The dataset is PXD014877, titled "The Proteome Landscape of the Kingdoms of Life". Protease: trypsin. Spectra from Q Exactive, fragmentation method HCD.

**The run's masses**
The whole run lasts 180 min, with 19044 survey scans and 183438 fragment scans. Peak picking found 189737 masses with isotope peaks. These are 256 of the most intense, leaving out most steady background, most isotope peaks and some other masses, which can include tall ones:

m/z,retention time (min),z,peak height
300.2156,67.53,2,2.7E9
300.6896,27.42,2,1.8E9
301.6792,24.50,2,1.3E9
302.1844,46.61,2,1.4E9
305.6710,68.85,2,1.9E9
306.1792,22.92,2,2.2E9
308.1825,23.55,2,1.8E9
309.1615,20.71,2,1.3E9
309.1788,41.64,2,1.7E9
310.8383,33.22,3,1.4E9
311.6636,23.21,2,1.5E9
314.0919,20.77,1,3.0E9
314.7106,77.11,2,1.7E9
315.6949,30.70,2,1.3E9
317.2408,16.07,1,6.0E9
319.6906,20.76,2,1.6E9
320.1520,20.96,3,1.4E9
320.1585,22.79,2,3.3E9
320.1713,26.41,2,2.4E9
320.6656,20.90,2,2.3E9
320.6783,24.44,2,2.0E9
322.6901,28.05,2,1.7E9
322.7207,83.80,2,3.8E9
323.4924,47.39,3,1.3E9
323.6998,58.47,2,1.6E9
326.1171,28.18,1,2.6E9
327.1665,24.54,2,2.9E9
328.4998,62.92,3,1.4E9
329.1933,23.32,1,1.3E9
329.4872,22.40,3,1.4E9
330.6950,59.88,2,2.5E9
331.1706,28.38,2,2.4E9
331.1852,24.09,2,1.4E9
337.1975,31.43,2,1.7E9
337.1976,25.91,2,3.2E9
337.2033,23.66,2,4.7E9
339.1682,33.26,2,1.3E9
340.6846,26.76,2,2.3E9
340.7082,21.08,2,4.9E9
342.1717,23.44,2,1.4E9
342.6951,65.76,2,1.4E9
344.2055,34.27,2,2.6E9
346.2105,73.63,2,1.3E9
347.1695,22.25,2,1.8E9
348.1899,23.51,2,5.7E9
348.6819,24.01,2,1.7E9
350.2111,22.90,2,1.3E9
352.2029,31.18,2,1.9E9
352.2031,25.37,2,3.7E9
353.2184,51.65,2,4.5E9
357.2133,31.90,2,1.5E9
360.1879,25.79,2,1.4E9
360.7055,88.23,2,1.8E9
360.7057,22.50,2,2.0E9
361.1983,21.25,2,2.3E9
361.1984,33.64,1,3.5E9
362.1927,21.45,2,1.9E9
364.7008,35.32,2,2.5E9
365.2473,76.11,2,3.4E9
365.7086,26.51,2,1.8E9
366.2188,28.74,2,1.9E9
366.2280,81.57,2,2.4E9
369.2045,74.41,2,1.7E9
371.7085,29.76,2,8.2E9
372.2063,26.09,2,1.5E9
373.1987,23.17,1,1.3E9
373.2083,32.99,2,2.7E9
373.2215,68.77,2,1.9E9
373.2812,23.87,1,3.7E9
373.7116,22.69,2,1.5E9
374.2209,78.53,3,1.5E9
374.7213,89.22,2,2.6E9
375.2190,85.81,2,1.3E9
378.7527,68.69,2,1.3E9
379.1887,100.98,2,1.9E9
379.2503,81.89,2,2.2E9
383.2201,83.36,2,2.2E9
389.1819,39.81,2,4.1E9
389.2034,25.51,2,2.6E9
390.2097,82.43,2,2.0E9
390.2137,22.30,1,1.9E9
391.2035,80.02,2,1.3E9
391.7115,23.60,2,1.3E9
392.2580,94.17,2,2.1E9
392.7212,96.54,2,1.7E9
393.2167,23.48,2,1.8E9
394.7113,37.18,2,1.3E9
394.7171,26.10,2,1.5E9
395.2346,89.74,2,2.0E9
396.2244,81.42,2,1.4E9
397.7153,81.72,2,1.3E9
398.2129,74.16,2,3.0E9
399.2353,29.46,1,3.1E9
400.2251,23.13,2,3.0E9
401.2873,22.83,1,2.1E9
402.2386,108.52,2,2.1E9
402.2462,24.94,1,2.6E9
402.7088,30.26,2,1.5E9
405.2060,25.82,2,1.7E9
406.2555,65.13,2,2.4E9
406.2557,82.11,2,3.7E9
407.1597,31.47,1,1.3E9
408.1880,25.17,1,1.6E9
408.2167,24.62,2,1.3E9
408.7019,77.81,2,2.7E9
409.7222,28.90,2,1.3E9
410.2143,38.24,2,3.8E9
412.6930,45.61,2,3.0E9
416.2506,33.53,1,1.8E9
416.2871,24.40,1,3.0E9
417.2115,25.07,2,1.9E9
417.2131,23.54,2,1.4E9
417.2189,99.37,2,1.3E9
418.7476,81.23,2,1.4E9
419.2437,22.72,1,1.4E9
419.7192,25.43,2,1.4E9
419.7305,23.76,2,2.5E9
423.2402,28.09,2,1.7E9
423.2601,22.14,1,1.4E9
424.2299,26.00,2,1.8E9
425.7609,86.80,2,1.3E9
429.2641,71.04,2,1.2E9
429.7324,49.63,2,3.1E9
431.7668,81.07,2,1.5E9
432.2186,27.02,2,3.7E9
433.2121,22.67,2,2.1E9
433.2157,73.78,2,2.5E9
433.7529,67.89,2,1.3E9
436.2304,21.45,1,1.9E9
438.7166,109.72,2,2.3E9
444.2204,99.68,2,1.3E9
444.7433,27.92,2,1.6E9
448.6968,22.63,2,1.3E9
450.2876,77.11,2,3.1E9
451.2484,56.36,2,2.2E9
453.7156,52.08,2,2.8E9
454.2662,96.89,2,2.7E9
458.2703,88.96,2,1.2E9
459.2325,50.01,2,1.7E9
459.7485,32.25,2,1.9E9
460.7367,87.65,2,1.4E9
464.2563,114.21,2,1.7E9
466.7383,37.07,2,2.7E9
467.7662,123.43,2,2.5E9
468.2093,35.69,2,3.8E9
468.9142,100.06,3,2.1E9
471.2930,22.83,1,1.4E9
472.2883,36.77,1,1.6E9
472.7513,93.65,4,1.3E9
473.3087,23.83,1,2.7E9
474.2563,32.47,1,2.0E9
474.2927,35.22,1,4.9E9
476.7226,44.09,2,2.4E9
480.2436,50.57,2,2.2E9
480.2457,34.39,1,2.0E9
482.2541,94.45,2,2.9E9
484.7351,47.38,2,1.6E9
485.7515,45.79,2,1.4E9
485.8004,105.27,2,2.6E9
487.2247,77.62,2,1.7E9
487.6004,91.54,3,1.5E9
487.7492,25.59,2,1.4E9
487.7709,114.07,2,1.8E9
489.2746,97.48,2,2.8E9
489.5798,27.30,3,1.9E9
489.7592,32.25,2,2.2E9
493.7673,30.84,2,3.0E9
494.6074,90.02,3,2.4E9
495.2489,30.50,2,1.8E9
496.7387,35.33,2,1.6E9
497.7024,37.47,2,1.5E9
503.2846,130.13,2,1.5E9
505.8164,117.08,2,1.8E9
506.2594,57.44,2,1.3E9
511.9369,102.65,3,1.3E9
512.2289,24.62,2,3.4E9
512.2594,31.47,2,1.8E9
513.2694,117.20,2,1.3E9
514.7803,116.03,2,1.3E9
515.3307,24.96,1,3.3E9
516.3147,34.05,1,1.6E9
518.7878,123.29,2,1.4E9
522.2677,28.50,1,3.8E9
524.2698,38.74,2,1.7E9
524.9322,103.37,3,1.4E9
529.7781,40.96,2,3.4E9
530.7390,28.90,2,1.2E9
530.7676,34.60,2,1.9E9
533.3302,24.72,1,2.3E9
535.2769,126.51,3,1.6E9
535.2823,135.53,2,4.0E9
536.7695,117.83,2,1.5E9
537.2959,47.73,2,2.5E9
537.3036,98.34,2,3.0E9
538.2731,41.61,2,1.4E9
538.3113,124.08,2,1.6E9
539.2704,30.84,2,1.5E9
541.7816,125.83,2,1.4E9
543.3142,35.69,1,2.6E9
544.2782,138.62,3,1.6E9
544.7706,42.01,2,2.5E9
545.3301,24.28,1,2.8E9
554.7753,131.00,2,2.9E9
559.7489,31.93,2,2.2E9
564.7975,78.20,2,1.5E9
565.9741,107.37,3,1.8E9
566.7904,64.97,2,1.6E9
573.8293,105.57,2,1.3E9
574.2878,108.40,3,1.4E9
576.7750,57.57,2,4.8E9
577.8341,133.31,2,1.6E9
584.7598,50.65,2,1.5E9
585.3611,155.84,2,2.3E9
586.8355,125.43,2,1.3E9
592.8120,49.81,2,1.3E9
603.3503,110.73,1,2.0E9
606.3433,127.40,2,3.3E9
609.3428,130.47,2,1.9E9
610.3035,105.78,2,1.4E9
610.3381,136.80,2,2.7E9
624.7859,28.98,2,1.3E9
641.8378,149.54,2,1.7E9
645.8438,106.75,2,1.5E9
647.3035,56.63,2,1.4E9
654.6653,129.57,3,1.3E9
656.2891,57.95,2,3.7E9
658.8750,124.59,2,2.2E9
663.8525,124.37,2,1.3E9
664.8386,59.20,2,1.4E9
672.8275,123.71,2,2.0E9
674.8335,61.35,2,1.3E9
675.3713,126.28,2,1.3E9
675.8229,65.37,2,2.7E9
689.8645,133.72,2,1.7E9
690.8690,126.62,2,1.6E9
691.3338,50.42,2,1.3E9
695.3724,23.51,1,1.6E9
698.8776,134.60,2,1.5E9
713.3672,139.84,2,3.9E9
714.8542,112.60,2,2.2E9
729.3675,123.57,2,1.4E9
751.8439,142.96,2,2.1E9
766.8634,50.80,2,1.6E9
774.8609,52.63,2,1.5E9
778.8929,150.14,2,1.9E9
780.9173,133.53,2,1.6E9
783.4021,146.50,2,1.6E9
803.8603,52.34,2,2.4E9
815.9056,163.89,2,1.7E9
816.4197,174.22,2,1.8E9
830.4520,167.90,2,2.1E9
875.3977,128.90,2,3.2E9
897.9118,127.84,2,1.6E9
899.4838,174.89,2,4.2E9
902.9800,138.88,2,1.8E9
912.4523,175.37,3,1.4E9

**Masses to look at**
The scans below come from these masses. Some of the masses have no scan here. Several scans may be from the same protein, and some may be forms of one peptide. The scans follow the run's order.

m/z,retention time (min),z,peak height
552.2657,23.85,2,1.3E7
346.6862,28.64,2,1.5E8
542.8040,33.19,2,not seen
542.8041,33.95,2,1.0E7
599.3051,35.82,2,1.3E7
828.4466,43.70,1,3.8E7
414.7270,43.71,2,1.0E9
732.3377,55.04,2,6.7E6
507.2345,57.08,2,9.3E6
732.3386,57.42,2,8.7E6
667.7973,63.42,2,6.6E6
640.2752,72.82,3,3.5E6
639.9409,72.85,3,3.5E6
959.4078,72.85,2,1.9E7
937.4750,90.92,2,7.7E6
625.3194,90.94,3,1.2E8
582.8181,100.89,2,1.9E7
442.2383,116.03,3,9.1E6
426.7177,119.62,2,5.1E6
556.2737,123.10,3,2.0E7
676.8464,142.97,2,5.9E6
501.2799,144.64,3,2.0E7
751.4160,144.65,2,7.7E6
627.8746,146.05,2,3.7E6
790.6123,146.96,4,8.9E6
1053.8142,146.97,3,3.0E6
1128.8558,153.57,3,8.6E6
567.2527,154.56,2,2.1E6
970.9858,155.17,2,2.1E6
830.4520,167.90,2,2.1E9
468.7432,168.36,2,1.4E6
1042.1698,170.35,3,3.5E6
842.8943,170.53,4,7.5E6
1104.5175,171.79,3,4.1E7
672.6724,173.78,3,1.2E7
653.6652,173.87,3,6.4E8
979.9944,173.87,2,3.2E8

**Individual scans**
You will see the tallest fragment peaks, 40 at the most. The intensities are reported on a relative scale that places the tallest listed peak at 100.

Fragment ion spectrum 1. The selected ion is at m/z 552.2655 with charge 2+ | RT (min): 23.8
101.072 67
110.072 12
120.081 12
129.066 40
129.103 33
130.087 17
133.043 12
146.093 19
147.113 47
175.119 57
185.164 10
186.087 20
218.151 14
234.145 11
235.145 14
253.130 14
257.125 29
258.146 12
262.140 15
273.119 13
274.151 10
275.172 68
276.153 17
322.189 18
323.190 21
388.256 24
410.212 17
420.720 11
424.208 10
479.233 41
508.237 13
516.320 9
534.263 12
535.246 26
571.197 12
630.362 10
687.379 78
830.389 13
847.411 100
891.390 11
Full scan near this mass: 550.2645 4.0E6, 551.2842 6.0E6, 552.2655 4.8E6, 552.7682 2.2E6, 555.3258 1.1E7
Best candidate: AGQC(+57.02)GNQIGAK, secure
Source protein: Tubulin beta-7 chain (P09244) (or a close relative)
Labelled peaks: y1 147.113, y2 218.151, y3 275.172, y4 388.256, y5 516.320, y6 630.362, y7 687.379, y8 847.411, y8^2 424.208, b2 129.066, b3 257.125, y1-H2O 129.103, y1-NH3 130.087, y3-NH3 258.146, y8-NH3 830.389, y10-NH3^2 508.237, b6-NH3 571.197, a2 101.072, int(GQ) 186.087, C(cam) immonium 133.043

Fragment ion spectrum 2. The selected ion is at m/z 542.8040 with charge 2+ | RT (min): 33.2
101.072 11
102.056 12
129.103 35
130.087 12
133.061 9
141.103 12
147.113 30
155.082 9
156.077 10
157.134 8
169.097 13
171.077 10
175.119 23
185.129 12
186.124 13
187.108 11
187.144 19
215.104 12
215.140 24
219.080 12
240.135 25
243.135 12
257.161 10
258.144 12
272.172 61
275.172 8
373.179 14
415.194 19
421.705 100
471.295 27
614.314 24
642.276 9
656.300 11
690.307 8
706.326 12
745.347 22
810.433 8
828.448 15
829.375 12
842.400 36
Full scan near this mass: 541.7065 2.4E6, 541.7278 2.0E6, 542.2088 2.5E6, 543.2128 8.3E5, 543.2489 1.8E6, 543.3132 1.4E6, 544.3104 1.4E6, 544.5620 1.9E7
Best candidate: AK(+57.02)ELDPVQK, favoured
Source protein: ATP synthase peripheral stalk subunit F6, mitochondrial (ATP5J, A0A8V0Y237), if the peptide is right
Labelled peaks: y1 147.113, y2 275.172, y4 471.295, y7 828.448, b2 257.161, b5 614.314, b7 810.433, y1-H2O 129.103, y1-NH3 130.087, y2-NH3 258.144, b2-NH3 240.135, Q immonium 101.072, E immonium 102.056

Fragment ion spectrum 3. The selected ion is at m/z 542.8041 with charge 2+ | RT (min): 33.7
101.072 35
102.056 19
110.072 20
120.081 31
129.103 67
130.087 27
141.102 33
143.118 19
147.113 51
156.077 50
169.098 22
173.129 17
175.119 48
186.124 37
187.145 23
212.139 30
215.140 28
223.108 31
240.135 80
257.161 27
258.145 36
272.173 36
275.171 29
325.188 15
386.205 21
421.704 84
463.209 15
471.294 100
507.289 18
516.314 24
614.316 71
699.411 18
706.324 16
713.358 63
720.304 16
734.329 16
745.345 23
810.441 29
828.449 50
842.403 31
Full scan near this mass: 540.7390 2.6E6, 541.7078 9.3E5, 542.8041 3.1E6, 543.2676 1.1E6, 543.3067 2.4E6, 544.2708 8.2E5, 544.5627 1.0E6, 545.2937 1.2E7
Best candidate: AK(+57.02)ELDPVQK, favoured
Source protein: ATP synthase peripheral stalk subunit F6, mitochondrial (ATP5J, A0A8V0Y237), if the peptide is right
Labelled peaks: y1 147.113, y2 275.171, y4 471.294, y6 699.411, y7 828.449, y8^2 507.289, b2 257.161, b3 386.205, b5 614.316, b7 810.441, y1-H2O 129.103, y1-NH3 130.087, y2-NH3 258.145, b2-NH3 240.135, int(PVQ) 325.188, Q immonium 101.072, E immonium 102.056

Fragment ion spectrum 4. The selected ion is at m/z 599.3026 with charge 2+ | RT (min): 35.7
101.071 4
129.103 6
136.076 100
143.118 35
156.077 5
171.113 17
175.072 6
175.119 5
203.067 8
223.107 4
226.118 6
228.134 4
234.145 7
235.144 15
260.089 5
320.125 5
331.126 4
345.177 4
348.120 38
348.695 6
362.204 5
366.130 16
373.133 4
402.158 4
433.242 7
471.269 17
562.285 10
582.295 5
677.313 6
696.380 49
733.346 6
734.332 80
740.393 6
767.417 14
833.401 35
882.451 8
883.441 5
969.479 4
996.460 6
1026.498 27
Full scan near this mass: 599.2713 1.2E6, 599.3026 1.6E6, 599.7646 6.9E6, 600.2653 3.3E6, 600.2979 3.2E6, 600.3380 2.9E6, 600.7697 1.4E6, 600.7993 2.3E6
Best candidate: AVGSDAPQPAGAR picked at isotope +1, probable
Source protein: HPS6 biogenesis of lysosomal organelles complex 2 subunit 3 (HPS6, E1C2Y8)
Labelled peaks: y1 175.119, y5 471.269, y7 696.380, y7^2 348.695, y8 767.417, y9 882.451, y10 969.479, y11 1026.498, b2 171.113, b3 228.134, y6-NH3 582.295, a2 143.118, int(PAG) 226.118, int(GSD) 260.089, int(GSDA) 331.126, Q immonium 101.071

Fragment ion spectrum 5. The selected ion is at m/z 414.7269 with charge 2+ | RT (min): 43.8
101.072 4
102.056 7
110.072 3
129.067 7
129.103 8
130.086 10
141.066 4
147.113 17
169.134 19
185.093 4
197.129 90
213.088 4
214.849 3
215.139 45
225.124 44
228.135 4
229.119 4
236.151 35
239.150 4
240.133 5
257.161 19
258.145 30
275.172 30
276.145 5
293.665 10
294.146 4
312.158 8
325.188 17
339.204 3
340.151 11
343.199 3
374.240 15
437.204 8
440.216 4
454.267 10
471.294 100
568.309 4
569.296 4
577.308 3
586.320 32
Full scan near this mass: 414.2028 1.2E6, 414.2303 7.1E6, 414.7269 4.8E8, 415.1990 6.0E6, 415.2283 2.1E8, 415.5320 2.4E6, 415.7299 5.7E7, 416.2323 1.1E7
Best candidate: ELDPVQK, secure
Source protein: ATP synthase peripheral stalk subunit F6, mitochondrial (ATP5J, A0A8V0Y237)
Labelled peaks: y1 147.113, y2 275.172, y3 374.240, y4 471.294, y4^2 236.151, y5 586.320, y5^2 293.665, y1-H2O 129.103, y1-NH3 130.086, y2-H2O 257.161, y2-NH3 258.145, y4-NH3 454.267, y5-H2O 568.309, y5-NH3 569.296, b2-H2O 225.124, b3-H2O 340.151, b4-H2O 437.204, a1 102.056, a2 215.139, int(PV-CO) 169.134, int(DP-CO) 185.093, int(PV) 197.129, int(DP) 213.088, int(VQ) 228.135, int(LD) 229.119, int(DPV) 312.158, int(PVQ) 325.188, int(DPVQ) 440.216, Q immonium 101.072

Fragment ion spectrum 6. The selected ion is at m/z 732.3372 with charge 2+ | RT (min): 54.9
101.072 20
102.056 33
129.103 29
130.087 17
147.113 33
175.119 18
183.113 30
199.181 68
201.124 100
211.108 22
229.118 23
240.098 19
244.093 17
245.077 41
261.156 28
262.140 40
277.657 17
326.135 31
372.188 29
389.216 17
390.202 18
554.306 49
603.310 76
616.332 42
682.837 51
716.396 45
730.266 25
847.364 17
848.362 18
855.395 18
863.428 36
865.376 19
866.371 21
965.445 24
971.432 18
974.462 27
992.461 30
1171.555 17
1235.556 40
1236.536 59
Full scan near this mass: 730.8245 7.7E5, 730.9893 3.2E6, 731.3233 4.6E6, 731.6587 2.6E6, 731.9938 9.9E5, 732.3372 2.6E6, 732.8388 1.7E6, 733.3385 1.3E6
Best candidate: EVDEQM(+15.99)IN(+0.98)VQNK, uncertain; alternatively EVDEQM(+15.99)INVQN(+0.98)K, outside chance; alternatively EVDEQM(+15.99)LNVQN(+0.98)K, outside chance; alternatively EVDEQM(+15.99)INVQ(+0.98)NK, outside chance
Source protein: Tubulin beta-7 chain (P09244) (or a close relative)
Labelled peaks (first sequence): y1 147.113, y2 261.156, y3 389.216, y5 603.310, y6 716.396, y7 863.428, y10 1235.556, b2 229.118, y1-H2O 129.103, y1-NH3 130.087, y3-NH3 372.188, y8-NH3 974.462, y10-CH4SO 1171.555, b2-H2O 211.108, b3-H2O 326.135, b6-H2O 730.266, a1 102.056, a2 201.124, int(DE) 245.077, Q immonium 101.072

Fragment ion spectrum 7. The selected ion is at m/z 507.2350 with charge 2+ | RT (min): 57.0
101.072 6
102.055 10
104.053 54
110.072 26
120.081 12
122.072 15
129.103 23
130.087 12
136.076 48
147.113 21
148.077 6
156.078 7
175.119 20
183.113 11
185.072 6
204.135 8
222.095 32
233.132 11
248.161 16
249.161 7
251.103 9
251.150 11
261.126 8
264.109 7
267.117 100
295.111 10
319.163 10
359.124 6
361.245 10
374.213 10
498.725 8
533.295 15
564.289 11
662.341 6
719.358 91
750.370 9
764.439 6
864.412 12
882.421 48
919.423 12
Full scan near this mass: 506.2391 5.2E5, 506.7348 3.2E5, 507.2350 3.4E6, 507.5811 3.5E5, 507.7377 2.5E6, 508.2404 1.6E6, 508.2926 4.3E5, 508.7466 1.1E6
Best candidate: MYGEGDLTK, secure
Source protein: ATP synthase peripheral stalk subunit F6, mitochondrial (ATP5J, A0A8V0Y237)
Labelled peaks: y1 147.113, y2 248.161, y3 361.245, y5 533.295, y6 662.341, y7 719.358, y8 882.421, b2 295.111, y1-H2O 129.103, y1-NH3 130.087, y8-H2O 864.412, a2 267.117, parent-NH3^2 498.725, int(GEGD) 359.124, E immonium 102.055, M immonium 104.053, Y immonium 136.076

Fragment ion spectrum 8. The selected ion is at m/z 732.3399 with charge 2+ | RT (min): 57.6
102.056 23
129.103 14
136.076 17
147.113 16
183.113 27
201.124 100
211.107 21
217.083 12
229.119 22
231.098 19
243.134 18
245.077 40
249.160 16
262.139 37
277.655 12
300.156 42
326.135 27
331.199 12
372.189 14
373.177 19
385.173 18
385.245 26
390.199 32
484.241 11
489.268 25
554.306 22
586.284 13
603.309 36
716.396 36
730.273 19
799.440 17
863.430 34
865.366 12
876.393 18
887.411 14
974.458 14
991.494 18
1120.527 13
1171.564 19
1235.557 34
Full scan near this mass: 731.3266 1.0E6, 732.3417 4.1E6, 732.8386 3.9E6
Best candidate: EVDEQM(+15.99)INVQN(+0.98)K, uncertain; alternatively EVDEQM(+15.99)LNVQN(+0.98)K, uncertain
The I/L forms fit the peaks equally well.
Source protein: Tubulin beta-7 chain (P09244) (or a close relative)
Labelled peaks (first sequence): y1 147.113, y2 262.139, y3 390.199, y4 489.268, y5 603.309, y6 716.396, y7 863.430, y8 991.494, y9 1120.527, y10 1235.557, b2 229.119, y1-H2O 129.103, y3-H2O 372.189, y3-NH3 373.177, y5-NH3 586.284, y8-NH3 974.458, y10-CH4SO 1171.564, b2-H2O 211.107, b3-H2O 326.135, b6-H2O 730.273, a1 102.056, a2 201.124, int(DE-CO) 217.083, int(DE) 245.077

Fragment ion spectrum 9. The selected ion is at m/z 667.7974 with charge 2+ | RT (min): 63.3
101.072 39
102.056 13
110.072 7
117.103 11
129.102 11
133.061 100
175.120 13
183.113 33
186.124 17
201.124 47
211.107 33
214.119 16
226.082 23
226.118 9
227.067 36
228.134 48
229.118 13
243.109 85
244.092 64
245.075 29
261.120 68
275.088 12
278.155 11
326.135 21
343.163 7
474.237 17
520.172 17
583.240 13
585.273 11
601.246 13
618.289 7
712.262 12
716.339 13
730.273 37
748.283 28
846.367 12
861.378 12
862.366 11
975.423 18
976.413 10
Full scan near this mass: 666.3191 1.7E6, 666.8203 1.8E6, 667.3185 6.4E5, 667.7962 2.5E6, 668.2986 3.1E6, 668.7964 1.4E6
Best candidate: EVDEQM(+15.99)INVQN, uncertain; alternatively EVDEQM(+15.99)LNVQN, uncertain
The I/L forms fit the peaks equally well.
Source protein: Tubulin beta-7 chain (P09244) (or a close relative)
Labelled peaks (first sequence): y1 133.061, y2 261.120, y4 474.237, b2 229.118, b5 601.246, b6 748.283, b7 861.378, b8 975.423, y2-H2O 243.109, y2-NH3 244.092, y3-NH3 343.163, b2-H2O 211.107, b3-H2O 326.135, b5-H2O 583.240, b6-H2O 730.273, a1 102.056, a2 201.124, int(NV-CO) 186.124, int(NV) 214.119, int(DE-H2O) 227.067, int(IN) 228.134, int(DE) 245.075, int(DEQM(+15.99)) 520.172, Q immonium 101.072

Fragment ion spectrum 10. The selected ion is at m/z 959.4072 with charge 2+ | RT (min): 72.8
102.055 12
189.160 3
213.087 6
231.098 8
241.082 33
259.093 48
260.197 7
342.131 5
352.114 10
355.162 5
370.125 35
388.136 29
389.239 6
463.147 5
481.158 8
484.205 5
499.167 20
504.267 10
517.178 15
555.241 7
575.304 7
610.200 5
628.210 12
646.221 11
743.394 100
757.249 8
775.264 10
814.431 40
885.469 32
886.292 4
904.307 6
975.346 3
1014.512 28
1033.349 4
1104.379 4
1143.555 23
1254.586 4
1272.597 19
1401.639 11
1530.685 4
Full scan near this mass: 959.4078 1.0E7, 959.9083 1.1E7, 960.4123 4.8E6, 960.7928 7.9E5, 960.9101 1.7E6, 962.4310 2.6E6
Best candidate: EEEEEEEEEEPVQRK, probable
Source protein: Remodeling and spacing factor 1 isoform X1 (rsf1b.1, A0A8M6Z8X0, Danio rerio)
Labelled peaks: y8 1014.512, y9 1143.555, y10 1272.597, y11 1401.639, y12 1530.685, b2 259.093, b3 388.136, b4 517.178, b5 646.221, b6 775.264, b7 904.307, b8 1033.349, y10-H2O 1254.586, b2-H2O 241.082, b3-H2O 370.125, b4-H2O 499.167, b5-H2O 628.210, b6-H2O 757.249, b7-H2O 886.292, a1 102.055, a2 231.098

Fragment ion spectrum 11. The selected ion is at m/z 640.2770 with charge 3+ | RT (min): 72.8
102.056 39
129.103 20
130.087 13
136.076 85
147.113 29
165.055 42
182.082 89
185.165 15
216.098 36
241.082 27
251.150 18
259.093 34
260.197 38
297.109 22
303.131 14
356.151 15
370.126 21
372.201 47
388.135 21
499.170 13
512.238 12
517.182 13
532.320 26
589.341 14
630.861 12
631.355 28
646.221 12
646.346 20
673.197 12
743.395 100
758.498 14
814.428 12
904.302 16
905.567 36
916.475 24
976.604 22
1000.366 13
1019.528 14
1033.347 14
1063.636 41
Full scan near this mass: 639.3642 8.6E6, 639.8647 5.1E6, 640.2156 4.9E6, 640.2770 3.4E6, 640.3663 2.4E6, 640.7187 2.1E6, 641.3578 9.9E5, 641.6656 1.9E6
Best candidate: EEEEEEEEEEPVQRK picked at isotope +1, secure
Source protein: Remodeling and spacing factor 1 isoform X1 (rsf1b.1, A0A8M6Z8X0, Danio rerio)
Labelled peaks: y1 147.113, b2 259.093, b3 388.135, b4 517.182, b5 646.221, b7 904.302, b8 1033.347, y1-H2O 129.103, y1-NH3 130.087, b2-H2O 241.082, b3-H2O 370.126, b4-H2O 499.170, a1 102.056

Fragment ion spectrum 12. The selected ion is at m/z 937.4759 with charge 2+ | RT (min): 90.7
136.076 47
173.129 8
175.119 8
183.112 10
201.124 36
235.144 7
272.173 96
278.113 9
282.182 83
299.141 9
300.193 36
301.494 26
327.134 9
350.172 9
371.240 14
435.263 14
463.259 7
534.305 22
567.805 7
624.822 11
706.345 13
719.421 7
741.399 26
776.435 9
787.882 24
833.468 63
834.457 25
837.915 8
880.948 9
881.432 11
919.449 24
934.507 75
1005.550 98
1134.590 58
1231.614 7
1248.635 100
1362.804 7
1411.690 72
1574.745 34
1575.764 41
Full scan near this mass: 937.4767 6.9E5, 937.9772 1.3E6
Best candidate: ISVYYNEATGGK(+57.02)YVPR, probable
Source protein: Tubulin beta-7 chain (P09244)
Labelled peaks: y1 175.119, y2 272.173, y3 371.240, y4 534.305, y5 719.421, y6 776.435, y7 833.468, y8 934.507, y9 1005.550, y10 1134.590, y10^2 567.805, y11 1248.635, y11^2 624.822, y12 1411.690, y12^2 706.345, y13 1574.745, y13^2 787.882, y15^2 880.948, b2 201.124, b3 300.193, b4 463.259, y11-NH3 1231.614, b2-H2O 183.112, b3-H2O 282.182, a2 173.129, a4 435.263, int(YN) 278.113, int(YY-CO) 299.141, int(YY) 327.134, int(SVY) 350.172, Y immonium 136.076

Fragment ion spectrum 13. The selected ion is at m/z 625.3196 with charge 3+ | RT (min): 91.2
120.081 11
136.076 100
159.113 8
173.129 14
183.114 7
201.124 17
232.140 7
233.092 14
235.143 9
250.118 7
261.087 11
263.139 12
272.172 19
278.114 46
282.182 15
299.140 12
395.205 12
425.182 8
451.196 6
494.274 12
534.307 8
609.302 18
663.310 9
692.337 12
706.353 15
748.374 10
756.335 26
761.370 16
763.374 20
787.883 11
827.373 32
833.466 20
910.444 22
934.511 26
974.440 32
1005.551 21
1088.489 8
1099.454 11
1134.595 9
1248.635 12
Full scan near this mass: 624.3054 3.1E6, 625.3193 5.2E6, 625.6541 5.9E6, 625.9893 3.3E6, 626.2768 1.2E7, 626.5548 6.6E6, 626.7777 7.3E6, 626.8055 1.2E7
Same neutral mass as scan 12, at another charge and at about the same time. The peaks in common include that scan's y4, y7, y8, y9, y10, y11, y12^2 and y13^2.
Best candidate: ISVYYNEATGGK(+57.02)YVPR, favoured
Source protein: Tubulin beta-7 chain (P09244), if the peptide is right
Labelled peaks: y2 272.172, y4 534.307, y7 833.466, y8 934.511, y9 1005.551, y10 1134.595, y11 1248.635, y12^2 706.353, y13^2 787.883, b2 201.124, y9-H2O^2 494.274, b2-H2O 183.114, b3-H2O 282.182, a2 173.129, int(VY-CO) 235.143, int(YN-CO) 250.118, int(VY) 263.139, int(YN) 278.114, Y immonium 136.076

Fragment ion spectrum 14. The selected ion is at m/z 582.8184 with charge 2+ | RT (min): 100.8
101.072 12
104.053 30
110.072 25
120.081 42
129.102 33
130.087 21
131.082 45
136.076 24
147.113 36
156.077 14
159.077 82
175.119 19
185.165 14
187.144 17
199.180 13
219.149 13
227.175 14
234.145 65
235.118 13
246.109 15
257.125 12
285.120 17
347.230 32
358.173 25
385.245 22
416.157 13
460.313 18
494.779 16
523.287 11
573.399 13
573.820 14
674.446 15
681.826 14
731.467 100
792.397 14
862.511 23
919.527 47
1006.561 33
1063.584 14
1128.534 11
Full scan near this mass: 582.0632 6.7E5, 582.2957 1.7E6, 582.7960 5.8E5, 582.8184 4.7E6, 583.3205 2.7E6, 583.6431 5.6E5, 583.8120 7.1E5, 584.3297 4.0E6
Best candidate: TGSGMGTLLISK, uncertain; alternatively TGSGMGTLLLSK, uncertain
The I/L forms fit the peaks equally well.
Source protein: Tubulin beta-7 chain (P09244) (or a close relative)
Labelled peaks (first sequence): y1 147.113, y2 234.145, y3 347.230, y4 460.313, y5 573.399, y6 674.446, y7 731.467, y8 862.511, y9 919.527, y10 1006.561, y11 1063.584, b2 159.077, b3 246.109, y1-H2O 129.102, y1-NH3 130.087, y10-H2O^2 494.779, y11-H2O^2 523.287, b4-H2O 285.120, b5-H2O 416.157, a2 131.082, parent-H2O^2 573.820, int(LL-CO) 199.180, int(LL) 227.175, int(GTLL) 385.245, M immonium 104.053

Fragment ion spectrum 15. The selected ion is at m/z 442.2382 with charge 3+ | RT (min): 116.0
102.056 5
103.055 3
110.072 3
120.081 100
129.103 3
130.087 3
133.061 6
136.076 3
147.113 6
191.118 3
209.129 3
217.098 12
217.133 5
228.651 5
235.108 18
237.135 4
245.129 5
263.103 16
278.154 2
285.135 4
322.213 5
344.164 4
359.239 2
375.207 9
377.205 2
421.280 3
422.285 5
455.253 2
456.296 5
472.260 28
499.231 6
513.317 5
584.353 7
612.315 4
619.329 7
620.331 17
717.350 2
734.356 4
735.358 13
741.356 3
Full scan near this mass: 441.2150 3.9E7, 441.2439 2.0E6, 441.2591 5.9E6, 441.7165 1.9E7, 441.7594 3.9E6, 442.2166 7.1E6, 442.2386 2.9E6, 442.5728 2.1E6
Best candidate: HVFDLEAGPLAR, secure
Source protein: HPS6 biogenesis of lysosomal organelles complex 2 subunit 3 (HPS6, E1C2Y8)
Labelled peaks: y3 359.239, y4 456.296, y4^2 228.651, y5 513.317, y6 584.353, b2 237.135, b4 499.231, b5 612.315, b6 741.356, int(FD-CO) 235.108, int(FD) 263.103, E immonium 102.056, H immonium 110.072, F immonium 120.081

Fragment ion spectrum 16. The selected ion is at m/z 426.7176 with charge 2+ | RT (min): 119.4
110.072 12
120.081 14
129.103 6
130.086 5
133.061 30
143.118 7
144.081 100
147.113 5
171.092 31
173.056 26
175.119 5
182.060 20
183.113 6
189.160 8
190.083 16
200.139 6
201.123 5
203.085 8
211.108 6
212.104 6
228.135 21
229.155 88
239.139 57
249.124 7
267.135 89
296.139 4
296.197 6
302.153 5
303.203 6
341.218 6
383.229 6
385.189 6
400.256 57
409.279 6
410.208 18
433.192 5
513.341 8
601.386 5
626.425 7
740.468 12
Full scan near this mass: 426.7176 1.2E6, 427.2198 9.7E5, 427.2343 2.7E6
Best candidate: MAVTFIGN, uncertain
Source protein: Tubulin beta-7 chain (P09244) (or a close relative), if the peptide is right
Labelled peaks: y1 133.061, y2 190.083, b2 203.085, b3 302.153, y2-NH3 173.056, b4-H2O 385.189, F immonium 120.081

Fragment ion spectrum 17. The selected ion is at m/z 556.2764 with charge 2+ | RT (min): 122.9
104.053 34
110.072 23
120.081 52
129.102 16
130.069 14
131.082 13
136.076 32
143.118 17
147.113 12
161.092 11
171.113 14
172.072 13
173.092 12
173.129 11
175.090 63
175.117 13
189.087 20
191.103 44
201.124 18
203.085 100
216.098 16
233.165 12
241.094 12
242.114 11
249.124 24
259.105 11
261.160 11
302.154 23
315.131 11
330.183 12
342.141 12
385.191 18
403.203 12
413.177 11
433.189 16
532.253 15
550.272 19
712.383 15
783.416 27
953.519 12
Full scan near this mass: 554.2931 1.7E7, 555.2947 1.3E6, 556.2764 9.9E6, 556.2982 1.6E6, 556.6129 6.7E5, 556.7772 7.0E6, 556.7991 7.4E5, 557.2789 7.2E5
Best candidate: MAVTFIGNSTA, secure
Source protein: Tubulin beta-7 chain (P09244) (or a close relative)
Labelled peaks: y2 191.103, b2 203.085, b3 302.154, b4 403.203, b5 550.272, y2-H2O 173.092, b4-H2O 385.191, a2 175.090, int(AV-CO) 143.118, int(ST-CO) 161.092, int(AV) 171.113, int(GN) 172.072, int(VT-CO) 173.129, int(ST) 189.087, int(VT) 201.124, int(FI-CO) 233.165, int(GNS-H2O) 241.094, int(TF) 249.124, int(GNS) 259.105, int(FI) 261.160, M immonium 104.053, F immonium 120.081

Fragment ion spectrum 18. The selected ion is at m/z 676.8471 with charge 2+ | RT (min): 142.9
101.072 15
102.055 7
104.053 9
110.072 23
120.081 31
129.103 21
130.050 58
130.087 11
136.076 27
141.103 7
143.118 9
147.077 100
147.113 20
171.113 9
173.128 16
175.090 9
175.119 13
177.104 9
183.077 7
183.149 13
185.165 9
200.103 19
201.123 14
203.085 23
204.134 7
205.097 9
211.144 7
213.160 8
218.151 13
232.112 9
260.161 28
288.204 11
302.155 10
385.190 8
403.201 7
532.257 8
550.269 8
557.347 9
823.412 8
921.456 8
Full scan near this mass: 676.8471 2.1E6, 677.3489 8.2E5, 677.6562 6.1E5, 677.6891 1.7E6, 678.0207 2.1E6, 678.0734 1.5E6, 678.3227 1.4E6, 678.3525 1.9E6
Relative to scan 17, this peptide measures about 241.14 Da heavier. Recurring here: that scan's b2, b3, b4 and b5.
Best candidate: MAVTFIGNSTAIQ, secure
Source protein: Tubulin beta-7 chain (P09244) (or a close relative)
Labelled peaks: y1 147.077, y2 260.161, b2 203.085, b3 302.155, b4 403.201, b5 550.269, b9 921.456, y1-NH3 130.050, b4-H2O 385.190, b5-H2O 532.257, a2 175.090, int(AV-CO) 143.118, int(AV) 171.113, int(VT-CO) 173.128, int(VT) 201.123, Q immonium 101.072, M immonium 104.053, F immonium 120.081

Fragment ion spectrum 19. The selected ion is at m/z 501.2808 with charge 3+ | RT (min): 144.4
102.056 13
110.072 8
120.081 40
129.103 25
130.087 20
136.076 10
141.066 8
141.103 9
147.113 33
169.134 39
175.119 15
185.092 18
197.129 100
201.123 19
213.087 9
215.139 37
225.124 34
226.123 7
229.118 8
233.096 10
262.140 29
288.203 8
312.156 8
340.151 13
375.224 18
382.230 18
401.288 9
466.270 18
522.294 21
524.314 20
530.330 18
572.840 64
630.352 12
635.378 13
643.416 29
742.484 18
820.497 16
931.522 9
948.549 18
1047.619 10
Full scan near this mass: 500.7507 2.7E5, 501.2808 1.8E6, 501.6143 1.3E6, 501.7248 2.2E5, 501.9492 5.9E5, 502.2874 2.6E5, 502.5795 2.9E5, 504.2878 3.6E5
Against scan 5, this peptide measures about 673.38 Da heavier. Recurring here: that scan's y1. Shifted by that mass, divided by the ion's charge: that scan's y2 to 948.549 (y7 here), y3 to 1047.619 (y8 here), y4^2 to 572.840 (y9^2 here), y5^2 to 630.352 (y10^2 here).
Best candidate: ELDPVQK(+57.02)LFLDK, probable
Source protein: ATP synthase peripheral stalk subunit F6, mitochondrial (ATP5J, A0A8V0Y237)
Labelled peaks: y1 147.113, y2 262.140, y3 375.224, y4 522.294, y5 635.378, y6 820.497, y7 948.549, y8 1047.619, y8^2 524.314, y9^2 572.840, y9^3 382.230, y10^2 630.352, y1-H2O 129.103, y1-NH3 130.087, y7-NH3 931.522, y7-NH3^2 466.270, b2-H2O 225.124, b3-H2O 340.151, a1 102.056, a2 215.139, int(PV-CO) 169.134, int(DP-CO) 185.092, int(PV) 197.129, int(LD-CO) 201.123, int(DP) 213.087, int(LD) 229.118, int(DPV) 312.156, F immonium 120.081

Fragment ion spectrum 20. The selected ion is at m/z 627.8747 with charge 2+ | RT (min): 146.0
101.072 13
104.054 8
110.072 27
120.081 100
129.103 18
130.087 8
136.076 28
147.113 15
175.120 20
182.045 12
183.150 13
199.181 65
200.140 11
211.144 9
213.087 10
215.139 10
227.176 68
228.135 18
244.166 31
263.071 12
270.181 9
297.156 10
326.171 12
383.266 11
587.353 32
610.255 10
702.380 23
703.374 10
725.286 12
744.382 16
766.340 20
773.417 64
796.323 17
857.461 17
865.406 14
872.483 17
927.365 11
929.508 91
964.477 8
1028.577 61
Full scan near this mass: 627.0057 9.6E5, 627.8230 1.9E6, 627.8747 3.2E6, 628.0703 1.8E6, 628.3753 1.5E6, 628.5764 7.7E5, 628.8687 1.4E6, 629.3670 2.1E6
Best candidate: LLVGVADGELLR, secure
Source protein: Bifunctional coenzyme A synthase (A0A8V0ZIN8)
Labelled peaks: y1 175.120, y5 587.353, y6 702.380, y7 773.417, y8 872.483, y9 929.508, y10 1028.577, b2 227.176, b4 383.266, a2 199.181, int(GVA) 228.135, int(LVG) 270.181
Likely co-fragmented peptide: HHVIQELPLDNTFVVGC(+57.02)DSLSK [z=4] - y1 147.113, b6 744.382, y7 766.340, b7 857.461, y8 865.406, y9 964.477

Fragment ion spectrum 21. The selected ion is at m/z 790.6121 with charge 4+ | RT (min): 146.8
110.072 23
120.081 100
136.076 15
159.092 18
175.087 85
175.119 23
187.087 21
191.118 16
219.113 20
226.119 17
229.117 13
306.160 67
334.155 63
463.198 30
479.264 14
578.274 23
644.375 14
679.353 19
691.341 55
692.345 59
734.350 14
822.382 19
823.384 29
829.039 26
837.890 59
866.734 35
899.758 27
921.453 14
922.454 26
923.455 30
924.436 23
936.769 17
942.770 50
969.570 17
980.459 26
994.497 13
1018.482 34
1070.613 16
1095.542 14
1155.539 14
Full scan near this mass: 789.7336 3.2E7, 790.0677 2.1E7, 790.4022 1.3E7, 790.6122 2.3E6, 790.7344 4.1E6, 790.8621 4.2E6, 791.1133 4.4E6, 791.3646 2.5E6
Best candidate: FWEVISDEH(+57.02)GIDPTGTYHGDSDLQLDR, outside chance; alternatively FWEVISDE(+57.02)HGIDPTGTYHGDSDLQLDR, outside chance
Too few site-determining ions to place the modification firmly.
Source protein: Tubulin beta-7 chain (P09244), if the peptide is right
Labelled peaks (first sequence): y1 175.119, y5 644.375, y9 1018.482, y10 1155.539, y10^2 578.274, y15^2 837.890, y18^2 980.459, y22^3 829.039, y23^3 866.734, y24^3 899.758, y25^3 942.770, b2 334.155, b3 463.198, a2 306.160, int(EV) 229.117, H immonium 110.072, F immonium 120.081, Y immonium 136.076, W immonium 159.092

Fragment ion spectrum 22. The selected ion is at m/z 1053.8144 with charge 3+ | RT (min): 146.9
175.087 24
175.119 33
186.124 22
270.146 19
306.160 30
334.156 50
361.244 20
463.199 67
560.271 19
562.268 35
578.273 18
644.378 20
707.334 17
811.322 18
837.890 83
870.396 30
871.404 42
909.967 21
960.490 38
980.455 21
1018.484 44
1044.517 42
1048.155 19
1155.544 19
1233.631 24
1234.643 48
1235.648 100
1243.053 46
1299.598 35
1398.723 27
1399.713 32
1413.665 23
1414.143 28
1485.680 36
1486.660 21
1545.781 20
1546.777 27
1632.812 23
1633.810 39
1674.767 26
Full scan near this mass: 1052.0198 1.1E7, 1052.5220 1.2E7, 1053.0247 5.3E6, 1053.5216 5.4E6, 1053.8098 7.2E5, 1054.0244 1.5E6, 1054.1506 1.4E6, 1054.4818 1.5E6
Best candidate: FWEVISDEH(+57.02)GIDPTGTYHGDSDLQLDR, outside chance; alternatively FWEVISDE(+57.02)HGIDPTGTYHGDSDLQLDR, outside chance
Too few site-determining ions to place the modification firmly.
Source protein: Tubulin beta-7 chain (P09244), if the peptide is right
Labelled peaks (first sequence): y1 175.119, y5 644.378, y9 1018.484, y10 1155.544, y10^2 578.273, y15 1674.767, y15^2 837.890, y18^2 980.455, y22^2 1243.053, y23^2 1299.598, y25^2 1413.665, b2 334.156, b3 463.199, b4 562.268, b12 1485.680, a2 306.160, parent-NH3^3 1048.155

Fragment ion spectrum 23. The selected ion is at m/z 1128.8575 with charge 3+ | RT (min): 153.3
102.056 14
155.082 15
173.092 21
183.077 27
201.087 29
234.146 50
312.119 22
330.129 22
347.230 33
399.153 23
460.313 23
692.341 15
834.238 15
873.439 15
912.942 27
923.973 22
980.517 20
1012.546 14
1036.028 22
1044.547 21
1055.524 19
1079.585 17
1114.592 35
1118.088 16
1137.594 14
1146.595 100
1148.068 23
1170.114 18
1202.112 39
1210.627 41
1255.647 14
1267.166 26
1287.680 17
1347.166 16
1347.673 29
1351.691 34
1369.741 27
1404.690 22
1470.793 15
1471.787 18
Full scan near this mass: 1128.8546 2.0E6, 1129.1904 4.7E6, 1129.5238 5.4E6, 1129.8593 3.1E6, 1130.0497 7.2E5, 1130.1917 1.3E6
Best candidate: EAESC(+57.02)DC(+57.02)LQGFQLTH(+57.02)SLGGGTGSGM(+15.99)GTLLISK, outside chance; alternatively EAESC(+57.02)DC(+57.02)LQGFQLTH(+57.02)SLGGGTGSGM(+15.99)GTLLLSK, outside chance
The I/L forms fit the peaks equally well.
Source protein: Tubulin beta-7 chain (P09244) (or a close relative), if the peptide is right
Labelled peaks (first sequence): y2 234.146, y3 347.230, y4 460.313, y11 1079.585, y15 1351.691, y18^2 873.439, y19^2 923.973, y20^2 980.517, y21^2 1044.547, y22^2 1118.088, y23^2 1146.595, y24^2 1210.627, y25^2 1267.166, y26^2 1347.166, y27^2 1404.690, b2 201.087, b3 330.129, y21-CH4SO^2 1012.546, y21-NH3^2 1036.028, y23-CH4SO^2 1114.592, y23-H2O^2 1137.594, y24-NH3^2 1202.112, b2-H2O 183.077, b3-H2O 312.119, b4-H2O 399.153, b7-H2O 834.238, a1 102.056, a2 173.092, y26^2 M+1 1347.673

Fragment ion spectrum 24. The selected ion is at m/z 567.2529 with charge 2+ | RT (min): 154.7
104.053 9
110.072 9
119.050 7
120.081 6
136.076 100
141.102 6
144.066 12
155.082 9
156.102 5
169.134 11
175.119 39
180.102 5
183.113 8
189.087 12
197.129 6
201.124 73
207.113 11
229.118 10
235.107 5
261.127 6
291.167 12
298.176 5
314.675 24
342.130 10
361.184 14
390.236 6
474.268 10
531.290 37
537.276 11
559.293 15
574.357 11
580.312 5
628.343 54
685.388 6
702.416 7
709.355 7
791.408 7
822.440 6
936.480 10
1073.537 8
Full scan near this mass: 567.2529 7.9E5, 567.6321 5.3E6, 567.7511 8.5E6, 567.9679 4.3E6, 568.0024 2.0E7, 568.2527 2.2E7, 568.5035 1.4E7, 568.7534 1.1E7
Best candidate: unassigned
Several fragments fit a peptide of similar m/z: DTPVTIHNLEEYLR [z=3] - y1 175.119, y4 580.312, y5 709.355, y6 822.440, y7 936.480, y8 1073.537

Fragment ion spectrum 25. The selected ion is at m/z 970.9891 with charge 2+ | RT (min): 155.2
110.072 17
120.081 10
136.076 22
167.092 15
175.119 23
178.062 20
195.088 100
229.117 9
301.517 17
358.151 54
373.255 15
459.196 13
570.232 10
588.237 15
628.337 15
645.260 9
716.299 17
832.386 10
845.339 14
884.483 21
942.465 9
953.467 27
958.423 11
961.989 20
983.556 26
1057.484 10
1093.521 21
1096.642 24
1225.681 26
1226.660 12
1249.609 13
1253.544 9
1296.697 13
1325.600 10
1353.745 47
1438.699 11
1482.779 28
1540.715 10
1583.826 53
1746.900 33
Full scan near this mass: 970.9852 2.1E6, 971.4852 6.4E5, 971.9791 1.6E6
Best candidate: GHYTEGAELVD(-18.01)SVLDVVR, outside chance; alternatively GHYTEGAELVDSVLD(-18.01)VVR, outside chance; alternatively GHYTEGAELVDS(-18.01)VLDVVR, outside chance
Too few site-determining ions to place the modification firmly.
Source protein: Tubulin beta-7 chain (P09244) (or a close relative)
Labelled peaks (first sequence): y1 175.119, y3 373.255, y8 884.483, y9 983.556, y10 1096.642, y11 1225.681, y12 1296.697, y13 1353.745, y14 1482.779, y15 1583.826, y16 1746.900, y17^2 942.465, b2 195.088, b3 358.151, b4 459.196, b5 588.237, b6 645.260, b7 716.299, b8 845.339, b9 958.423, b10 1057.484, b5-H2O 570.232, a2 167.092, parent-H2O^2 961.989, int(LD) 229.117, H immonium 110.072, Y immonium 136.076

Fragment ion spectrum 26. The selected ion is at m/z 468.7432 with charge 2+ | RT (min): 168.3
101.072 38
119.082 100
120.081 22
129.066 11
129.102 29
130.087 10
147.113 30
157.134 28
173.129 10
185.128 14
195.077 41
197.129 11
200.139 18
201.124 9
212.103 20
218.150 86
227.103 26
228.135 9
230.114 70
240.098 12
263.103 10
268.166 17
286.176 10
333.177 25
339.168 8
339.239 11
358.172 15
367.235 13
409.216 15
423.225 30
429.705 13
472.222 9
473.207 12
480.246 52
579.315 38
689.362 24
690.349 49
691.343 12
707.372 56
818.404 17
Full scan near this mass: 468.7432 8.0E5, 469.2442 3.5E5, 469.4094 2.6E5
Best candidate: TQQVFDAK, secure
Source protein: Tubulin beta-7 chain (P09244) (or a close relative)
Labelled peaks: y1 147.113, y2 218.150, y3 333.177, y4 480.246, y5 579.315, y6 707.372, b2 230.114, b3 358.172, y1-H2O 129.102, y1-NH3 130.087, y2-H2O 200.139, y2-NH3 201.124, y6-H2O 689.362, y6-NH3 690.349, y7-NH3 818.404, y7-H2O^2 409.216, b2-H2O 212.103, int(QV) 228.135, int(FD) 263.103, Q immonium 101.072, F immonium 120.081

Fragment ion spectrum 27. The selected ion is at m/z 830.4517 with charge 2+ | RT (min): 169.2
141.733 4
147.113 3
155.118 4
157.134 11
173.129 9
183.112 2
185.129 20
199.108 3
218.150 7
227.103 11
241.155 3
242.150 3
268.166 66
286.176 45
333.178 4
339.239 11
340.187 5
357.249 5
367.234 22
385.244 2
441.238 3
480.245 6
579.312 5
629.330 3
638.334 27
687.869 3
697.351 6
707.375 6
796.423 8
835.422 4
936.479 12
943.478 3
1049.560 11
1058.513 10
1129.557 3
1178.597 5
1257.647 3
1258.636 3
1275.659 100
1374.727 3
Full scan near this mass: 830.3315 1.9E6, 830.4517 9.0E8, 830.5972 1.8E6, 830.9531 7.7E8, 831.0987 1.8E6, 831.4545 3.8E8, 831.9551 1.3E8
Compared with scan 26, this peptide measures about 723.42 Da heavier. Shared peaks include that scan's y1, y2, y3, y4, y5 and y6.
Best candidate: ALTVPELTQQVFDAK, secure
Source protein: Tubulin beta-7 chain (P09244) (or a close relative)
Labelled peaks: y1 147.113, y2 218.150, y3 333.178, y4 480.245, y5 579.312, y6 707.375, y8 936.479, y9 1049.560, y10 1178.597, y11 1275.659, y11^2 638.334, y12 1374.727, y12^2 687.869, b2 185.129, b3 286.176, b4 385.244, y11-H2O 1257.647, y11-NH3 1258.636, y11-H2O^2 629.330, b3-H2O 268.166, b4-H2O 367.234, a2 157.134, a4 357.249, int(PE-CO) 199.108, int(PE) 227.103, int(PEL) 340.187, int(PELT) 441.238, int(PELTQQ) 697.351

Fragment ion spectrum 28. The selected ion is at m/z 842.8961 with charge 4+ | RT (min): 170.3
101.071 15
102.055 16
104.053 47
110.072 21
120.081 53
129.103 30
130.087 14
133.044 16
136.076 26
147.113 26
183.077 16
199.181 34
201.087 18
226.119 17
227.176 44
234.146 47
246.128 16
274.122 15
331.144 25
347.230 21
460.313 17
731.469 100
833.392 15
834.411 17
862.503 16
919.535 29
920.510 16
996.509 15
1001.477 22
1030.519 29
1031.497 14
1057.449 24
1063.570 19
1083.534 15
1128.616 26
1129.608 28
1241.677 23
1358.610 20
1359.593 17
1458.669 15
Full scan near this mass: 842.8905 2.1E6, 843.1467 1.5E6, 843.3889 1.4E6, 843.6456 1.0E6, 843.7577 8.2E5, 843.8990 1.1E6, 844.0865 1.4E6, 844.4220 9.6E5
Best candidate: EAESC(+57.02)DC(+57.02)LQGFQLTH(+57.02)SLGGGTGSGMGTLLISK, outside chance; alternatively EAESC(+57.02)DC(+57.02)LQGFQLTH(+57.02)SLGGGTGSGMGTLLLSK, outside chance
The I/L forms fit the peaks equally well.
Source protein: Tubulin beta-7 chain (P09244) (or a close relative), if the peptide is right
Labelled peaks (first sequence): y1 147.113, y2 234.146, y3 347.230, y4 460.313, y7 731.469, y8 862.503, y9 919.535, b2 201.087, y1-H2O 129.103, y1-NH3 130.087, b2-H2O 183.077, a1 102.055, int(LL-CO) 199.181, int(LL) 227.176, int(C(+57.02)L-CO) 246.128, int(C(+57.02)L) 274.122, Q immonium 101.071, M immonium 104.053, H immonium 110.072, F immonium 120.081, C(cam) immonium 133.044

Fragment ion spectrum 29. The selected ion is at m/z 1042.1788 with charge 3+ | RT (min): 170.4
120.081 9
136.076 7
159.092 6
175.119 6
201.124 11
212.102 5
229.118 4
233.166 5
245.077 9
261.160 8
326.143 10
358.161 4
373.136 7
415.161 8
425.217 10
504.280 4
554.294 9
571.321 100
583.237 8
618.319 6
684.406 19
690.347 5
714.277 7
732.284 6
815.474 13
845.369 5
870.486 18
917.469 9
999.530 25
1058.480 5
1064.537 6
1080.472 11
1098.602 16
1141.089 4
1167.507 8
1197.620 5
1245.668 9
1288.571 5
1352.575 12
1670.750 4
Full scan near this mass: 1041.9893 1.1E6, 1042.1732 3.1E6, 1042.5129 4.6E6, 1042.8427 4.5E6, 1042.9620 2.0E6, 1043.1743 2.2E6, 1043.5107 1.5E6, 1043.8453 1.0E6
Best candidate: EVDEQMLNVQNKNSSYFVEWIPNNVK, favoured; alternatively EVDEQMINVQNKNSSYFVEWIPNNVK, outside chance
The I/L forms fit the peaks equally well.
Source protein: Tubulin beta-7 chain (P09244) (or a close relative)
Labelled peaks (first sequence): y5 571.321, y6 684.406, y7 870.486, y8 999.530, y9 1098.602, y10 1245.668, b2 229.118, b6 732.284, b7 845.369, b9 1058.480, y5-NH3 554.294, b5-H2O 583.237, b6-H2O 714.277, a2 201.124, int(PN) 212.102, int(DE) 245.077, int(DEQ) 373.136, int(PNNV) 425.217, F immonium 120.081, Y immonium 136.076, W immonium 159.092

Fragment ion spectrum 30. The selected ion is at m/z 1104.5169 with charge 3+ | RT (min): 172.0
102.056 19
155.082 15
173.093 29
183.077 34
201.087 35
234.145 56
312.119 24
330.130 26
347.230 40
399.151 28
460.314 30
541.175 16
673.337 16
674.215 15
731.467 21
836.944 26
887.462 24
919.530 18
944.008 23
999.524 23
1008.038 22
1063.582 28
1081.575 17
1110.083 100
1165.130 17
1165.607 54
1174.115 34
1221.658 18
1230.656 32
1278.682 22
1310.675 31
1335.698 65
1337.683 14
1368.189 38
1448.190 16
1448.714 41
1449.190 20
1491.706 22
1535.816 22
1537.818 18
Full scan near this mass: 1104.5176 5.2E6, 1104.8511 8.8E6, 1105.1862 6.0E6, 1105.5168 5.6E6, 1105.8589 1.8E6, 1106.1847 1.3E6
Best candidate: EAESC(+57.02)DC(+57.02)LQGFQLTHSLGGGTGSGMGTLLISK, uncertain; alternatively EAESC(+57.02)DC(+57.02)LQGFQLTHSLGGGTGSGMGTLLLSK, uncertain
The I/L forms fit the peaks equally well.
Source protein: Tubulin beta-7 chain (P09244) (or a close relative)
Labelled peaks (first sequence): y2 234.145, y3 347.230, y4 460.314, y7 731.467, y9 919.530, y11 1063.582, y13 1221.658, y14 1278.682, y15 1335.698, y17 1535.816, y18^2 836.944, y19^2 887.462, y20^2 944.008, y21^2 1008.038, y22^2 1081.575, y23^2 1110.083, y24^2 1174.115, y25^2 1230.656, y26^2 1310.675, y27^2 1368.189, y28^2 1448.190, y29^2 1491.706, b2 201.087, b3 330.130, y21-NH3^2 999.524, y24-NH3^2 1165.607, b2-H2O 183.077, b3-H2O 312.119, b4-H2O 399.151, b6-H2O 674.215, a1 102.056, a2 173.093

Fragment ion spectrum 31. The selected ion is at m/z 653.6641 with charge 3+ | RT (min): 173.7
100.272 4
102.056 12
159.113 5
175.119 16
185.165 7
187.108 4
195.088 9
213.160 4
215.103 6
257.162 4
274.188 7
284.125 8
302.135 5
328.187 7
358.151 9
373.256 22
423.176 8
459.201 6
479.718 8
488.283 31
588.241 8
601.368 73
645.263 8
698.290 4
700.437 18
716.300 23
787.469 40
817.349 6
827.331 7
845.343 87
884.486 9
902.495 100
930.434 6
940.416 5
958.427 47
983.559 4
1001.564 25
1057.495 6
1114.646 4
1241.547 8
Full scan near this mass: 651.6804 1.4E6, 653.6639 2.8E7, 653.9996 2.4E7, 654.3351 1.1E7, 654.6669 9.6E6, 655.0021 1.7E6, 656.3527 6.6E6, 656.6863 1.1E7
Best candidate: GHYTEGAELVDSVLDVVR, secure
Source protein: Tubulin beta-7 chain (P09244) (or a close relative)
Labelled peaks: y1 175.119, y2 274.188, y3 373.256, y4 488.283, y5 601.368, y6 700.437, y7 787.469, y8 902.495, y9 1001.564, y10 1114.646, b2 195.088, b3 358.151, b4 459.201, b5 588.241, b6 645.263, b7 716.300, b8 845.343, b8^2 423.176, b9 958.427, b9^2 479.718, b10 1057.495, y2-NH3 257.162, y8-H2O 884.486, y9-H2O 983.559, b7-H2O 698.290, b8-H2O 827.331, b9-H2O 940.416, b12-H2O 1241.547, a8 817.349, a9 930.434, int(SV-CO) 159.113, int(LV-CO) 185.165, int(SV) 187.108, int(LV) 213.160, int(VD) 215.103, int(VDS-H2O) 284.125, int(VDS) 302.135, int(LVD) 328.187, E immonium 102.056

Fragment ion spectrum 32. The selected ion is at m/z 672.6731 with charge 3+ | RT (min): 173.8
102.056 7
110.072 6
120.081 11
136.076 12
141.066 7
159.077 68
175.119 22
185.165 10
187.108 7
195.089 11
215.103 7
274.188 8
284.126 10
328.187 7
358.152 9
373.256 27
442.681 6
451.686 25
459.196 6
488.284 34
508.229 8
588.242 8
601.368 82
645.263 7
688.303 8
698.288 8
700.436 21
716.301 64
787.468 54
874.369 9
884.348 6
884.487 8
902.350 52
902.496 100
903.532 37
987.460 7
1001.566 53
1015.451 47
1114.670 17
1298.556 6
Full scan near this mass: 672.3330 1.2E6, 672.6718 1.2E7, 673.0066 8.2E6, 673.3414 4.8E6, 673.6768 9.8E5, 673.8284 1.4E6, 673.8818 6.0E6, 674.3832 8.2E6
Relative to scan 31, the neutral mass is about 57.03 Da heavier. Shared peaks include that scan's y2, y3, y4, y5, y6, y7, y8 and y9. Moved by the same mass, divided by the ion's charge: that scan's b8^2 to 451.686, b9 to 1015.451, b9^2 to 508.229.
Best candidate: GHYTEGAE(+57.02)LVDSVLDVVR, probable
Source protein: Tubulin beta-7 chain (P09244) (or a close relative)
Labelled peaks: y1 175.119, y2 274.188, y3 373.256, y4 488.284, y5 601.368, y6 700.436, y7 787.468, y8 902.496, y9 1001.566, b2 195.089, b3 358.152, b4 459.196, b5 588.242, b6 645.263, b7 716.301, b8^2 451.686, b9 1015.451, b9^2 508.229, y8-H2O 884.487, b7-H2O 698.288, b8-H2O 884.348, b8-H2O^2 442.681, b12-H2O 1298.556, a7 688.303, a9 987.460, int(SV) 187.108, int(VD) 215.103, int(LVD) 328.187, E immonium 102.056, H immonium 110.072, Y immonium 136.076

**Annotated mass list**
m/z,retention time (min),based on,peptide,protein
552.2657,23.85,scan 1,AGQC(+57.02)GNQIGAK,Tubulin beta-7 chain (P09244) (or a close relative)
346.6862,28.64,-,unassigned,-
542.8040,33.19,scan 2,AK(+57.02)ELDPVQK (uncertain),"ATP5J, if the peptide is right"
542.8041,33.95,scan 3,AK(+57.02)ELDPVQK (uncertain),"ATP5J, if the peptide is right"
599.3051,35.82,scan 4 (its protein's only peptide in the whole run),AVGSDAPQPAGAR picked at isotope +1,HPS6 (rests on one peptide)
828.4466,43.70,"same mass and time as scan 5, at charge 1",ELDPVQK,ATP5J
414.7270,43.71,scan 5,ELDPVQK,ATP5J
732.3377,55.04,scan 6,EVDEQM(+15.99)IN(+0.98)VQNK (site uncertain),Tubulin beta-7 chain (P09244) (or a close relative)
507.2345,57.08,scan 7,MYGEGDLTK,ATP5J
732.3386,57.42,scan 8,EVDEQM(+15.99)INVQN(+0.98)K (I or L uncertain),Tubulin beta-7 chain (P09244) (or a close relative)
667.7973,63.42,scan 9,EVDEQM(+15.99)INVQN (I or L uncertain),Tubulin beta-7 chain (P09244) (or a close relative)
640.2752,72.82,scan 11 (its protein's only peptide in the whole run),EEEEEEEEEEPVQRK picked at isotope +1,rsf1b.1 (rests on one peptide)
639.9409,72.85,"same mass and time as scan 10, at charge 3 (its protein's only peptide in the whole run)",EEEEEEEEEEPVQRK,rsf1b.1 (rests on one peptide)
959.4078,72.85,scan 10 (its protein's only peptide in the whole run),EEEEEEEEEEPVQRK,rsf1b.1 (rests on one peptide)
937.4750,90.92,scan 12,ISVYYNEATGGK(+57.02)YVPR,Tubulin beta-7 chain (P09244)
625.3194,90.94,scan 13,ISVYYNEATGGK(+57.02)YVPR (uncertain),"Tubulin beta-7 chain (P09244), if the peptide is right"
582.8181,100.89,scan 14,TGSGMGTLLISK (I or L uncertain),Tubulin beta-7 chain (P09244) (or a close relative)
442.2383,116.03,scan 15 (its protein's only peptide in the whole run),HVFDLEAGPLAR,HPS6 (rests on one peptide)
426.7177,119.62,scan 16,MAVTFIGN (only a guess),"Tubulin beta-7 chain (P09244) (or a close relative), if the peptide is right"
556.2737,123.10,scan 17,MAVTFIGNSTA,Tubulin beta-7 chain (P09244) (or a close relative)
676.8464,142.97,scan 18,MAVTFIGNSTAIQ,Tubulin beta-7 chain (P09244) (or a close relative)
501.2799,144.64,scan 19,ELDPVQK(+57.02)LFLDK,ATP5J
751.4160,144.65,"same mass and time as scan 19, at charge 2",ELDPVQK(+57.02)LFLDK,ATP5J
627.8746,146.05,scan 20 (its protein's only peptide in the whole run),LLVGVADGELLR,Bifunctional coenzyme A synthase (A0A8V0ZIN8) (rests on one peptide)
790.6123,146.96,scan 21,FWEVISDEH(+57.02)GIDPTGTYHGDSDLQLDR (only a guess),"Tubulin beta-7 chain (P09244), if the peptide is right"
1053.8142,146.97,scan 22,FWEVISDEH(+57.02)GIDPTGTYHGDSDLQLDR (only a guess),"Tubulin beta-7 chain (P09244), if the peptide is right"
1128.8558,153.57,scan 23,EAESC(+57.02)DC(+57.02)LQGFQLTH(+57.02)SLGGGTGSGM(+15.99)GTLLISK (only a guess),"Tubulin beta-7 chain (P09244) (or a close relative), if the peptide is right"
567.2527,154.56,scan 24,unassigned,-
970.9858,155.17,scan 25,GHYTEGAELVD(-18.01)SVLDVVR (site uncertain),Tubulin beta-7 chain (P09244) (or a close relative)
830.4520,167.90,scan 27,ALTVPELTQQVFDAK,Tubulin beta-7 chain (P09244) (or a close relative)
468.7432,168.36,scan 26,TQQVFDAK,Tubulin beta-7 chain (P09244) (or a close relative)
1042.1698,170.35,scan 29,EVDEQMLNVQNKNSSYFVEWIPNNVK (I or L uncertain),Tubulin beta-7 chain (P09244) (or a close relative)
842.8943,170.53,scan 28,EAESC(+57.02)DC(+57.02)LQGFQLTH(+57.02)SLGGGTGSGMGTLLISK (only a guess),"Tubulin beta-7 chain (P09244) (or a close relative), if the peptide is right"
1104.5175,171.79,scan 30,EAESC(+57.02)DC(+57.02)LQGFQLTHSLGGGTGSGMGTLLISK (I or L uncertain),Tubulin beta-7 chain (P09244) (or a close relative)
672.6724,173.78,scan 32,GHYTEGAE(+57.02)LVDSVLDVVR,Tubulin beta-7 chain (P09244) (or a close relative)
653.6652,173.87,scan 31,GHYTEGAELVDSVLDVVR,Tubulin beta-7 chain (P09244) (or a close relative)
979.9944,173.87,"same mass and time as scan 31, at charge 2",GHYTEGAELVDSVLDVVR,Tubulin beta-7 chain (P09244) (or a close relative)

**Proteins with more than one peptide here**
- Scans 1, 6, 8, 9, 12, 14, 17, 18, 25, 26, 27, 29, 30, 31 and 32: 12 peptides of Tubulin beta-7 chain (P09244). These scans cover residues 9-19, 47-62, 104-121, 123-154, 283-297, 325-350 and 363-375 of its 444 residues. 11 of the peptides could also come from a close relative. Scans 13, 16, 21, 22, 23 and 28 may belong here too.
- Scans 4 and 15: 2 peptides of HPS6 biogenesis of lysosomal organelles complex 2 subunit 3 (HPS6, E1C2Y8). These scans cover residues 305-316 and 795-807 of its 819 residues.
- Scans 5, 7 and 19: 3 peptides of ATP synthase peripheral stalk subunit F6, mitochondrial (ATP5J, A0A8V0Y237). These scans cover residues 37-48 and 83-91 of its 222 residues. Scans 2 and 3 may belong here too.